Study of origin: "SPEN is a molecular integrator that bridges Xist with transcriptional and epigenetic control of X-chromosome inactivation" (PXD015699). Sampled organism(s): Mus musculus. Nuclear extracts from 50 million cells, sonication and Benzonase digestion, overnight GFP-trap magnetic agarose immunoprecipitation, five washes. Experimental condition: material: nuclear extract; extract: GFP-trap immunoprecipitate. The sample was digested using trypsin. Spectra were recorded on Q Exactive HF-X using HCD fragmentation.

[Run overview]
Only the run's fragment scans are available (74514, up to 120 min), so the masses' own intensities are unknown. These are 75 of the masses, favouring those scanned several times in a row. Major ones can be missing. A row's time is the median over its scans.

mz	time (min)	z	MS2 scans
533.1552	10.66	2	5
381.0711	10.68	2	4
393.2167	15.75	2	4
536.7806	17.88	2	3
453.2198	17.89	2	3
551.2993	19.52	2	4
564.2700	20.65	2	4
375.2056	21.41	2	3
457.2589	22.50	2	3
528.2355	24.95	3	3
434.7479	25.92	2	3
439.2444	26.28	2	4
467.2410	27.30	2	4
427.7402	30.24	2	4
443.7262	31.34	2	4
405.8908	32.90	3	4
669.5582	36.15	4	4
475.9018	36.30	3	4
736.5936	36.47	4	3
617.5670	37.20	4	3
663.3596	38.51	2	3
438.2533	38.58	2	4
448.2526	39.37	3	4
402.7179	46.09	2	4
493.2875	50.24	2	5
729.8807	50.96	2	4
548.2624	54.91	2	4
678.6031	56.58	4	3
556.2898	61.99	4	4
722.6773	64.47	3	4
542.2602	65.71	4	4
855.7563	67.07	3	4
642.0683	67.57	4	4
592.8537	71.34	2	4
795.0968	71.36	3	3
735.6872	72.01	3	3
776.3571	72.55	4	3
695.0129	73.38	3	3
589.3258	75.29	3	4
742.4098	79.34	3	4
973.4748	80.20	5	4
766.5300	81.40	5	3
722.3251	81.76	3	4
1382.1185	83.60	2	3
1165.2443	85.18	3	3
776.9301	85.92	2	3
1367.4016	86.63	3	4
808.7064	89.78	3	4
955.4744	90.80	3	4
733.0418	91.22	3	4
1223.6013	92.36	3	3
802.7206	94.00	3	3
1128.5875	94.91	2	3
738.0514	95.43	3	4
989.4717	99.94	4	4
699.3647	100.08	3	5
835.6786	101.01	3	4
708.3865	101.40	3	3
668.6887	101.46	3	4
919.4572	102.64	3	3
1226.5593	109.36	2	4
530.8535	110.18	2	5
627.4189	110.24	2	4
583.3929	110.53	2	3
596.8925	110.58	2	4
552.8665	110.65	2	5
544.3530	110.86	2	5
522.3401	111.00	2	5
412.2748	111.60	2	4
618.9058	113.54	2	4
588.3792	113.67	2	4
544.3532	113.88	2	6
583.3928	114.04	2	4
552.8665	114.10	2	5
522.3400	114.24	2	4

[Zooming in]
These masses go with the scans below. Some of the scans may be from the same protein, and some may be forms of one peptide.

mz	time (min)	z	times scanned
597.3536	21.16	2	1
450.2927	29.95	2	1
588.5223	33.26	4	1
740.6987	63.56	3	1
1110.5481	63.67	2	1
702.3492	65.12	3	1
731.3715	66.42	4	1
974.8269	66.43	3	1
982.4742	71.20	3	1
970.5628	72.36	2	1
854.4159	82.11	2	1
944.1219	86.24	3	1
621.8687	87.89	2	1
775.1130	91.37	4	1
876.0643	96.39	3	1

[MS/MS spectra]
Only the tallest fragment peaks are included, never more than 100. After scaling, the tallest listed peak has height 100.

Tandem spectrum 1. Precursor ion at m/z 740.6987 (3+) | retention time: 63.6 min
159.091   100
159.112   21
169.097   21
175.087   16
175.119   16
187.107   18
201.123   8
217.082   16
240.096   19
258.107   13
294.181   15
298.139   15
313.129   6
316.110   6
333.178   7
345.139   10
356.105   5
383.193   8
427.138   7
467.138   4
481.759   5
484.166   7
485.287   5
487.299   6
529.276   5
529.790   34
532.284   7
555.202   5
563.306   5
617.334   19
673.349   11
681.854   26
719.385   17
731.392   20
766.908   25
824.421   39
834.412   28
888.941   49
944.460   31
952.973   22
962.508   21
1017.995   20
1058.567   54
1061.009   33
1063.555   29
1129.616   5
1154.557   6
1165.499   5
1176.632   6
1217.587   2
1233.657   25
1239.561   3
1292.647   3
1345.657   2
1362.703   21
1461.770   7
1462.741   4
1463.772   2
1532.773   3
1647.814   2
Best match: VSEQEDAVEGLTKDTMQLAR
Confidence in the match: 99%
Competing matches: -
Source protein: LINE-1 type transposase domain-containing protein 1 (L1td1, Q587J6)
Matched peaks: y16++ 888.941; y15++ 824.421; y19++ 1061.009; y17-NH3++ 944.460; y9 1063.555; y7 834.412; y12++ 681.854; y11 1233.657; y14++ 766.908; y17++ 952.973; b2-H2O 169.097; a2 159.112; y12 1362.703; y8 962.508; y13++ 731.392; y11++ 617.334; EQ-H2O internal 240.096; b2 187.107; y6 719.385; y1 175.119; SE internal 217.082; b3-H2O 298.139; EQ internal 258.107; SEQ internal 345.139; y13 1461.770; y9++ 532.284; y10 1176.632; y4 487.299; y8++ 481.759

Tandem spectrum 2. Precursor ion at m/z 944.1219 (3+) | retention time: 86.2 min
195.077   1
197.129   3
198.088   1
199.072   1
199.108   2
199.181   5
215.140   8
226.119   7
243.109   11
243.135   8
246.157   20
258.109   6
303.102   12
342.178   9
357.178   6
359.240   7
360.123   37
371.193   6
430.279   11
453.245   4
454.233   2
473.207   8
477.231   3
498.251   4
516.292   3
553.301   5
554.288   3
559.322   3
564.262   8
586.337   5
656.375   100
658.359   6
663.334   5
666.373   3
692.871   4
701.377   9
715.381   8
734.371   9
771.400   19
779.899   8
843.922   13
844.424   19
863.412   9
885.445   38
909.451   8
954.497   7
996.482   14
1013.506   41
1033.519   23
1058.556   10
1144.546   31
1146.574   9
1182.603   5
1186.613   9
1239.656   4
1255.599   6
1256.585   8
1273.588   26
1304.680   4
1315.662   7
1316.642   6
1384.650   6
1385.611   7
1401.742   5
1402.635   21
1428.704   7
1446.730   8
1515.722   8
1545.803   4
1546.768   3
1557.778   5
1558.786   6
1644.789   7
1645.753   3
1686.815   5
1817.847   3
Best match: [Acetyl]-MEGLKDKTLQELEEMQNDPEAIAR
Confidence in the match: 99%
Competing matches: -
Source protein: Vacuolar protein sorting-associated protein 37C (Vps37c, Q8R105)
Matched peaks: y6 656.375; y9 1013.506; y8 885.445; b3 360.123; y10 1144.546; y11 1273.588; y12 1402.635; y2 246.157; b7 844.424; y7 771.400; y9-NH3 996.482; b14++ 843.922; b2 303.102; y4 430.279; QN internal 243.109; b9 1058.556; b10 1186.613; y13 1515.722; y10-NH3++ 564.262; TL internal 215.140; EL internal 243.135; b4 473.207; y3 359.240; b11 1315.662; y12-NH3 1385.611; LQE internal 371.193; QE internal 258.109; b13 iso1 1558.786; b14 1686.815; b13 1557.778; y9-H2O++ 498.251; TL-H2O internal 197.129; y5 559.322

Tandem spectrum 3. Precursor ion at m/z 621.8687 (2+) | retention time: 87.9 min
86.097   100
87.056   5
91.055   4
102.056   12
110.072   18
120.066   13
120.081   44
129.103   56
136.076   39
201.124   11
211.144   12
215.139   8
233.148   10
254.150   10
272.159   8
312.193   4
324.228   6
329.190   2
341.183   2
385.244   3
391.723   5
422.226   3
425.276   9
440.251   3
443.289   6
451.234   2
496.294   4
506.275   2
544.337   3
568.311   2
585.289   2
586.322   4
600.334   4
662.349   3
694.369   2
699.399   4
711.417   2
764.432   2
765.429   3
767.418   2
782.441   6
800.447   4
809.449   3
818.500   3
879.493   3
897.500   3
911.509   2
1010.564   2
Best match: LSALSQVTPLLT
Confidence in the match: 99%
Competing matches: -
Source protein: LINE-1 type transposase domain-containing protein 1 (L1td1, Q587J6)
Matched peaks: imm(L/I) 86.097; y1 120.066; PL internal 211.144; y1-H2O 102.056; b2 201.124; y2 233.148; b3-H2O 254.150; y4-H2O 425.276; y2-H2O 215.139; b3 272.159; PLL internal 324.228; b8-H2O 782.441; y4 443.289; b8 800.447; b6 600.334; TPL internal 312.193; b7 699.399; y5 544.337; b4 385.244; b9 897.500; b9-H2O 879.493

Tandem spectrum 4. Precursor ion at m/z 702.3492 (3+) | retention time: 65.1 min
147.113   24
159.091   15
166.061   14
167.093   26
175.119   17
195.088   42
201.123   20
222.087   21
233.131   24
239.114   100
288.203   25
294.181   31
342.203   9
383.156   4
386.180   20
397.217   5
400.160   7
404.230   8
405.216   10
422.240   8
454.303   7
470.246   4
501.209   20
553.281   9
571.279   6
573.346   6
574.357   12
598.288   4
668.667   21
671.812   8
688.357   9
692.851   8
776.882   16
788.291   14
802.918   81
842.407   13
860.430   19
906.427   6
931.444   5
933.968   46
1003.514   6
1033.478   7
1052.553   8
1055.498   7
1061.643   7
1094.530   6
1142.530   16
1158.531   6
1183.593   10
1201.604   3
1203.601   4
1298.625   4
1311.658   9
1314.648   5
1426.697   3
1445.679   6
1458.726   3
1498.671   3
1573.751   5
Best match: THFDPMGIRTDAPLMQFK
Confidence in the match: 99%
Competing matches: -
Source protein: tRNA (guanine(27)-N(2))-dimethyltransferase (Trmt1l, A2RSY6)
Matched peaks: b2 239.114; y14++ 802.918; y16++ 933.968; y2 294.181; y1 147.113; y17+++ 668.667; b4 501.209; b3 386.180; y15++ 860.430; b14++ 776.882; b15++ 842.407; y3-NH3 405.216; y4 553.281; b12++ 671.812; y3-H2O 404.230; y3 422.240; HFD internal 400.160; b16++ 906.427; PLMQ internal 470.246

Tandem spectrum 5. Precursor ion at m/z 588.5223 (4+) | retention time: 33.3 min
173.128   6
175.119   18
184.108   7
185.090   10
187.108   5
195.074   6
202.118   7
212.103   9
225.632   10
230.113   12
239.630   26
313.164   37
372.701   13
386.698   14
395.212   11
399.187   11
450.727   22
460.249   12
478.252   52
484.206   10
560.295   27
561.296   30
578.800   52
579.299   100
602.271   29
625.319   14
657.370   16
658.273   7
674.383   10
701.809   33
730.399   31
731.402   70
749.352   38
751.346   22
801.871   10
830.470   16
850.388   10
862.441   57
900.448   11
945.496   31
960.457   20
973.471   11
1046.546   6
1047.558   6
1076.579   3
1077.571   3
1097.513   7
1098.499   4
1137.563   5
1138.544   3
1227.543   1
Best match: MREANFTVSSMHGDMPQKER
Confidence in the match: 90%
Competing matches: -
Source protein: Eukaryotic initiation factor 4A-III (Eif4a3, Q91VC3)
Matched peaks: y12++ 701.809; b5 602.271; y13++ 751.346; y8 960.457; y1 175.119; y5 657.370; b7 850.388; y14++ 801.871; y9 1097.513
Probably co-isolated: RSPHFFQPTNQQFK [z=3] - b4 478.252; b5 625.319; y7 862.441; b7 900.448; y9 1137.563

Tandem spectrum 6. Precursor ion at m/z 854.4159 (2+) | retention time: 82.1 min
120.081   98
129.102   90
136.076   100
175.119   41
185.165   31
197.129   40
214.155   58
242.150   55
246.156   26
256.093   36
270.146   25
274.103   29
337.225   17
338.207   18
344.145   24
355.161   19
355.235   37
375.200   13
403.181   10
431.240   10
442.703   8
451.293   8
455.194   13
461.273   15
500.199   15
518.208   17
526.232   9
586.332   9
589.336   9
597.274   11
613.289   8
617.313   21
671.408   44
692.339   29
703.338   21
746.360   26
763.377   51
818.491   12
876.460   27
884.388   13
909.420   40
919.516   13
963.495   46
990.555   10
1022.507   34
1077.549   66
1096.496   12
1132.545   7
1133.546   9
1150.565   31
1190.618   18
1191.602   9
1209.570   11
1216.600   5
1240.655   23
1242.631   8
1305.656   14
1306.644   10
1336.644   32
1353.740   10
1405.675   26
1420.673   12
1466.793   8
Best match: SSLDDLNSLACTIEAR
Confidence in the match: 99%
Competing matches: -
Source protein: LINE-1 type transposase domain-containing protein 1 (L1td1, Q587J6)
Matched peaks: y10 1077.549; y7 763.377; y9 963.495; y1 175.119; y6 692.339; y8 876.460; y7-NH3 746.360; y2 246.156; b3-H2O 270.146; LDD internal 344.145; y11 1190.618; b5 518.208; b5-H2O 500.199; y12 1305.656; y3 375.200; y13 1420.673; b4 403.181; y5 589.336; b6-H2O 613.289
Probably co-isolated: QILLYSATFPLSVQK [z=2] - b2 242.150; b3 355.235; y4 461.273; y6 671.408; y9 990.555; y11 1240.655; y12 1353.740

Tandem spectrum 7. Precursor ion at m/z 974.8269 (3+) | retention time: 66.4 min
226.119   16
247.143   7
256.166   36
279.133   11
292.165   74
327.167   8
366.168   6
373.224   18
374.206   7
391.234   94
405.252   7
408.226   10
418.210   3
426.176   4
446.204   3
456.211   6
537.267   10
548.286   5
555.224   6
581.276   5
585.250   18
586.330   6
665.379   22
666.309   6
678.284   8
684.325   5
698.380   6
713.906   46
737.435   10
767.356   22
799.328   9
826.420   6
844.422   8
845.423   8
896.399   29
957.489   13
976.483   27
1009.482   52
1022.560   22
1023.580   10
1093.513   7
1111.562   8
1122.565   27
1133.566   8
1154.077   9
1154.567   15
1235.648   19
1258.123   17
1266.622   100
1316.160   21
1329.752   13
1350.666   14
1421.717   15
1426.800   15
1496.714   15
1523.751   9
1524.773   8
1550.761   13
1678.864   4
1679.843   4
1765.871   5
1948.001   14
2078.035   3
Best match: YKVPQTEEPTAKEADLILETEENFK
Confidence in the match: 99%
Competing matches: -
Source protein: LINE-1 type transposase domain-containing protein 1 (L1td1, Q587J6)
Matched peaks: y22++ 1266.622; b3 391.234; b2 292.165; y8 1009.482; y7 896.399; y9 1122.565; y6 767.356; y23++ 1316.160; y10 1235.648; b3-H2O 373.224; PQTEE internal 585.250; b22++ 1258.123; PQ internal 226.119; y12 1421.717; y17 1948.001; y11 1350.666; b17++ 957.489; y13 1550.761; y3 408.226; y4 537.267; y20++ 1154.077; PQT internal 327.167; b15++ 844.422; b3-NH3 374.206; PQTE internal 456.211; y5 666.309; y14 1678.864

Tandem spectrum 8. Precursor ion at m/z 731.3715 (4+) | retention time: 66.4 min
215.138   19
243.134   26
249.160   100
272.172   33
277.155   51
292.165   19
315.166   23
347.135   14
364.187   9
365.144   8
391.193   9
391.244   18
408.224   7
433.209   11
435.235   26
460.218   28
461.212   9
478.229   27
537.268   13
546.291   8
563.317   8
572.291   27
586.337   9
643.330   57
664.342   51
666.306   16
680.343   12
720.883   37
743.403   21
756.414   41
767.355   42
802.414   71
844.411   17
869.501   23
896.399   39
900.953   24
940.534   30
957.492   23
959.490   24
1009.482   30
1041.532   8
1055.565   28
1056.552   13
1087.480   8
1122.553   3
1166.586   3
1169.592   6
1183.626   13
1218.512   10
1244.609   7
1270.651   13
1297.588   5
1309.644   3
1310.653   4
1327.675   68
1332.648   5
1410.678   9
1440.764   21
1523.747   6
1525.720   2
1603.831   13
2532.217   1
Same neutral mass as scan 7, in a different charge state and at about the same time. Recurring here: that scan's b17++, y3, y4, y5, y6, y7, y8 and y9.
Best match: YKVPQTEEPTAKEADLILETEENFK
Confidence in the match: 90%
Competing matches: -
Source protein: LINE-1 type transposase domain-containing protein 1 (L1td1, Q587J6)
Matched peaks: y2-NH3 277.155; y6 767.355; y7 896.399; y8 1009.482; b16++ 900.953; b17++ 957.492; b2 292.165; b15++ 844.411; y5 666.306; y4 537.268; y3-NH3 391.193; y3 408.224; b11 1244.609; y9 1122.553; y22 2532.217
Probably co-isolated: IYNSIYIGSQDALIAHYPR [z=3] - y2 272.172; y3 435.235; b4 478.229; y4 572.291; y5 643.330; y6 756.414; y7 869.501; y8 940.534; y9 1055.565; y10 1183.626; y11 1270.651; y12 1327.675; y13 1440.764

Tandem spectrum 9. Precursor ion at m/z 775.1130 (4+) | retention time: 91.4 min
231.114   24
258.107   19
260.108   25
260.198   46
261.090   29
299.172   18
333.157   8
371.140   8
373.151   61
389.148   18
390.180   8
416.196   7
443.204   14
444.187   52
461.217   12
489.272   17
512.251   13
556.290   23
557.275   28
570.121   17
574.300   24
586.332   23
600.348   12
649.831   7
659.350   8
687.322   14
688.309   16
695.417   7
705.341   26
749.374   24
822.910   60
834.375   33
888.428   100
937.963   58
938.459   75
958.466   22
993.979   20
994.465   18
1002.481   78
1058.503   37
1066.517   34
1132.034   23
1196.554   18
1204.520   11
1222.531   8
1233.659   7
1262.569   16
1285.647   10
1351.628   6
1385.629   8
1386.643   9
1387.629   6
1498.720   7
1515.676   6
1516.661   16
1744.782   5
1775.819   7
Best match: QFNALMEMQEVMFAEMRETYKNDIK picked at isotope +1
Confidence in the match: 99%
Competing matches: -
Source protein: LINE-1 type transposase domain-containing protein 1 (L1td1, Q587J6)
Matched peaks: y14++ 888.428; y16++ 1002.481; y15++ iso1 938.459; b3-NH3 373.151; y13++ 822.910; y15++ 937.963; b4-NH3 444.187; y2 260.198; y17++ 1066.517; b7 834.375; ME internal 261.090; b5-NH3 557.275; b6 705.341; MQ internal 260.108; y12++ 749.374; b5 574.300; y18++ 1132.034; b5-H2O 556.290; y16-NH3++ 993.979; QE internal 258.107; EMQ internal 389.148; NAL internal 299.172; y19++ 1196.554; y4 489.272; b6-NH3 688.309; b6-H2O 687.322; b4-H2O 443.204; b4 461.217; b10-H2O 1204.520; b10 1222.531; EMQ-H2O internal 371.140; b3 390.180; FNA internal 333.157

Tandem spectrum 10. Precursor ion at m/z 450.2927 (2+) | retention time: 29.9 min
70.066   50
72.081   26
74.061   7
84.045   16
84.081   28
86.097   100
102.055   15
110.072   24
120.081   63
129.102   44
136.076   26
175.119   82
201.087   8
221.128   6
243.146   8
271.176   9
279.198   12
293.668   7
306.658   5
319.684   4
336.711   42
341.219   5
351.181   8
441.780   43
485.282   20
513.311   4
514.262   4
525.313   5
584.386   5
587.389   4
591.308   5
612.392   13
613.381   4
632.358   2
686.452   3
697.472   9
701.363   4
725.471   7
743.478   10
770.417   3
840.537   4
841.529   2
Best match: RGVISVIR
Confidence in the match: 99%
Competing matches: -
Source protein: LINE-1 type transposase domain-containing protein 1 (L1td1, Q587J6)
Matched peaks: imm(L/I) 86.097; y1 175.119; prec-NH3++ 441.780; imm(V) 72.081; b6 612.392; y7 743.478; a7 697.472; y2-NH3 271.176; b7 725.471; a6 584.386; y5 587.389; b5 513.311; y6 686.452

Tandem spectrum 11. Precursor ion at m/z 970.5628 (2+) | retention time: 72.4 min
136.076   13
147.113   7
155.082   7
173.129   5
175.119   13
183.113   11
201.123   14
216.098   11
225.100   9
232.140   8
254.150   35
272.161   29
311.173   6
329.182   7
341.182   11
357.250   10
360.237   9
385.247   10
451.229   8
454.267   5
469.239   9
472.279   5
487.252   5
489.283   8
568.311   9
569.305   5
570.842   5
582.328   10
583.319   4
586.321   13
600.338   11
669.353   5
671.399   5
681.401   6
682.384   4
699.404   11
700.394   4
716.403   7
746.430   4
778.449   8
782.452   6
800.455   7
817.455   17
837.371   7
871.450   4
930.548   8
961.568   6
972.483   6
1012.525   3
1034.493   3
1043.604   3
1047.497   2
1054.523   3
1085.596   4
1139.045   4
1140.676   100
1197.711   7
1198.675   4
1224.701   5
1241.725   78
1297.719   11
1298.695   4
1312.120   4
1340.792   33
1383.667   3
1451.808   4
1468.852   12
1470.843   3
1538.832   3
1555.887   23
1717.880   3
Compared with scan 3, this peptide measures about 697.39 Da heavier. The peaks in common include that scan's b2, b3, b4, b6, b7 and b8. Moved by the same mass: that scan's y1 to 817.455 (y7 here), y2 to 930.548 (y8 here), y4 to 1140.676 (y10 here), y5 to 1241.725 (y11 here).
Best match: LSALSQVTPLLTNIEKGR
Confidence in the match: 99%
Competing matches: -
Source protein: LINE-1 type transposase domain-containing protein 1 (L1td1, Q587J6)
Matched peaks: y10 1140.676; y11 1241.725; b3-H2O 254.150; y12 1340.792; b3 272.161; y14 1555.887; y7 817.455; b2 201.123; y1 175.119; y13 1468.852; b2-H2O 183.113; b6 600.338; b7 699.404; SQ internal 216.098; b6-H2O 582.328; b4 385.247; a4 357.250; y3 360.237; y8 930.548; y2 232.140; y4 489.283; y14++ 778.449; b8 800.455; y6 716.403; LSQ internal 329.182; prec-H2O++ 961.568; LSQ-H2O internal 311.173; b8-H2O 782.452; b7-H2O 681.401; a2 173.129; b5-H2O 454.267; b5 472.279; y10++ 570.842; y13-NH3 1451.808; b6-NH3 583.319; b7-NH3 682.384

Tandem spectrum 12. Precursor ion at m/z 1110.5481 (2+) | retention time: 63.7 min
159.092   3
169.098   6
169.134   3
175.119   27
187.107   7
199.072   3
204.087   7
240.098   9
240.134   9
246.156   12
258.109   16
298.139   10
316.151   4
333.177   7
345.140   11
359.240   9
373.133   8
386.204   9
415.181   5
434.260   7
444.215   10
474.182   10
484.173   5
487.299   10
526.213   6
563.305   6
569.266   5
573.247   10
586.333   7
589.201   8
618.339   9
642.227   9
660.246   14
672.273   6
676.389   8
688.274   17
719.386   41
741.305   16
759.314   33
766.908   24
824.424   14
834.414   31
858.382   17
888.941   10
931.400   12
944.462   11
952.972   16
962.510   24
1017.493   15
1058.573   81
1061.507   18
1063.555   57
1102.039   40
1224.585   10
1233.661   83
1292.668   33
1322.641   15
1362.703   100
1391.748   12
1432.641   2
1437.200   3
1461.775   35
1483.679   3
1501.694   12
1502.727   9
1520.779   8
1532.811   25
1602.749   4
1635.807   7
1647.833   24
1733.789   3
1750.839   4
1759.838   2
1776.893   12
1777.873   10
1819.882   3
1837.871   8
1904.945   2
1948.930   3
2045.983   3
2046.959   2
Same neutral mass as scan 1, in a different charge state and at about the same time. Recurring here: that scan's y9, y11, y12, y13, y14++, y15++, y16++ and y17++.
Best match: VSEQEDAVEGLTKDTMQLAR
Confidence in the match: 99%
Competing matches: -
Source protein: LINE-1 type transposase domain-containing protein 1 (L1td1, Q587J6)
Matched peaks: y12 1362.703; y11 1233.661; y9 1063.555; y6 719.386; prec-NH3++ 1102.039; y13 1461.775; b7 759.314; y7 834.414; y1 175.119; y14 1532.811; y15 1647.833; y8 962.510; y14++ 766.908; b6 688.274; b8 858.382; EQ internal 258.109; b7-H2O 741.305; y17++ 952.972; y18++ 1017.493; y15++ 824.424; y2 246.156; y16 1776.893; b14 1501.694; y17-NH3++ 944.462; SEQ internal 345.140; y16++ 888.941; b5 573.247; SEQE internal 474.182; b3-H2O 298.139; y4 487.299; y3 359.240; EQ-H2O internal 240.098; y5 618.339; QED internal 373.133; b2 187.107; b2-H2O 169.098; EDAV internal 415.181; b3 316.151; b15 1602.749; b19 2045.983; b14-H2O 1483.679; b16 1733.789; y17 1904.945; y16-NH3 1759.838

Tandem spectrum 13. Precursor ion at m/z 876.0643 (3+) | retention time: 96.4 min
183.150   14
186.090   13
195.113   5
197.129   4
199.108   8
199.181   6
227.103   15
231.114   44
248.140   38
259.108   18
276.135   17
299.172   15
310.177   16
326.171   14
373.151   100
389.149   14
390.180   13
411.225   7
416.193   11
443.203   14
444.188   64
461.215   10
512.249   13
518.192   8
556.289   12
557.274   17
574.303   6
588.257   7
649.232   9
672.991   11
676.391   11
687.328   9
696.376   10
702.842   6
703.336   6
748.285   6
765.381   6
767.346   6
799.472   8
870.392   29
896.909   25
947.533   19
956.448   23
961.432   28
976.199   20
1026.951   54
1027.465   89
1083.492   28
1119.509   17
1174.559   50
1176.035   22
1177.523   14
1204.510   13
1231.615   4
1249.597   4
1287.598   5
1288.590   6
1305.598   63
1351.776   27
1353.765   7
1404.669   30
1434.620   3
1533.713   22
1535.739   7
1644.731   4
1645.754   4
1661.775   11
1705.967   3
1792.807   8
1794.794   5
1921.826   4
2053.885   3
Best match: QFNALMEMQEVMFAEMRETYK
Confidence in the match: 99%
Competing matches: -
Source protein: LINE-1 type transposase domain-containing protein 1 (L1td1, Q587J6)
Matched peaks: b3-NH3 373.151; b4-NH3 444.188; y10 1305.598; y16++ 1026.951; y9 1174.559; a2 248.140; y11 1404.669; prec-NH3+++ 870.392; y17++ 1083.492; y15++ 961.432; y14++ 896.909; y7 956.448; y19++ 1176.035; y12 1533.713; b2-NH3 259.108; b2 276.135; b5-NH3 557.274; y2 310.177; NAL internal 299.172; b4-H2O 443.203; EMQ internal 389.149; b3 390.180; b10-H2O 1204.510; b5-H2O 556.289; y13 1661.775; y5 696.376; b4 461.215; b6-H2O 687.328; EMQE internal 518.192; y14 1792.807; y3 411.225; b5 574.303; y11++ 702.842; y10-H2O 1287.598; y13-NH3 1644.731; b12-H2O 1434.620

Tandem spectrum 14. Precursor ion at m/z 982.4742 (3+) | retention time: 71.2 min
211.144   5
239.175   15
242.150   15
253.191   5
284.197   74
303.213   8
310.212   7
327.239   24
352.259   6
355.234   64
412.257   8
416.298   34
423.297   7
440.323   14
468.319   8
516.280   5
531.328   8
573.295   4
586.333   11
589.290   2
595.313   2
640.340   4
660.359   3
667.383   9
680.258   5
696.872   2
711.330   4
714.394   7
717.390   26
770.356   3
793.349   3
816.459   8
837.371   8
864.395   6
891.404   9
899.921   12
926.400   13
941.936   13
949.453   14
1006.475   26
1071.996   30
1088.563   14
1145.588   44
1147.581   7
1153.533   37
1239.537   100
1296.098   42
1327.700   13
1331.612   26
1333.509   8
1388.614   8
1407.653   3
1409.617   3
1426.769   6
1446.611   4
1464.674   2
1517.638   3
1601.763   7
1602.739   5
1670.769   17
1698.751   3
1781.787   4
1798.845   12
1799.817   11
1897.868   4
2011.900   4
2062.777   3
Best match: no peptide assigned

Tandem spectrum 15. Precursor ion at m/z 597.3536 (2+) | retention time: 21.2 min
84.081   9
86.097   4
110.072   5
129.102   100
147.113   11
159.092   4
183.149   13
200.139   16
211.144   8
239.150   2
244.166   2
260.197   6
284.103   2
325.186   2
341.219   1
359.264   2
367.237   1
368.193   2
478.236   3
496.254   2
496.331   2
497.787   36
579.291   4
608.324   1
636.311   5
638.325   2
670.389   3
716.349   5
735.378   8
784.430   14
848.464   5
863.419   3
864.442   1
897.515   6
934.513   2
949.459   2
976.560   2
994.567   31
Best match: AKPLNSSHVLK
Confidence in the match: 99%
Competing matches: -
Source protein: LINE-1 type transposase domain-containing protein 1 (L1td1, Q587J6)
Matched peaks: y1-H2O 129.102; y9++ 497.787; y9 994.567; b2 200.139; y7 784.430; PL-CO internal 183.149; y1 147.113; imm(K-NH3) 84.081; PL internal 211.144; y2 260.197; y8 897.515; imm(H) 110.072; PLNSSH internal 636.311; imm(L/I) 86.097; y6 670.389; PLN internal 325.186; y3 359.264; y9-H2O 976.560; b9 934.513

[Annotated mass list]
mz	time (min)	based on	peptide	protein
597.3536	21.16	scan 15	AKPLNSSHVLK	L1td1
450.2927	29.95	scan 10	RGVISVIR	L1td1
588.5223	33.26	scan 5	MREANFTVSSMHGDMPQKER	Eif4a3
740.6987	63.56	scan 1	VSEQEDAVEGLTKDTMQLAR	L1td1
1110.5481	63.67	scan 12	VSEQEDAVEGLTKDTMQLAR	L1td1
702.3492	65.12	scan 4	THFDPMGIRTDAPLMQFK	Trmt1l
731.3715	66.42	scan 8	YKVPQTEEPTAKEADLILETEENFK	L1td1
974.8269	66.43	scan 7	YKVPQTEEPTAKEADLILETEENFK	L1td1
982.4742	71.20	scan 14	unknown	-
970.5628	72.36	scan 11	LSALSQVTPLLTNIEKGR	L1td1
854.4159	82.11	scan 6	SSLDDLNSLACTIEAR	L1td1
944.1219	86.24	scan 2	[Acetyl]-MEGLKDKTLQELEEMQNDPEAIAR	Vps37c
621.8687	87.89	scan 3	LSALSQVTPLLT	L1td1
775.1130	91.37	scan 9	QFNALMEMQEVMFAEMRETYKNDIK picked at isotope +1	L1td1
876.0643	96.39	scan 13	QFNALMEMQEVMFAEMRETYK	L1td1

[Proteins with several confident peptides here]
- Scans 1, 3, 6, 7, 8, 9, 10, 11, 12, 13 and 15: 9 peptides of LINE-1 type transposase domain-containing protein 1 (L1td1, Q587J6). These scans cover residues 45-69, 131-141, 494-544 and 566-601 of its 782 residues.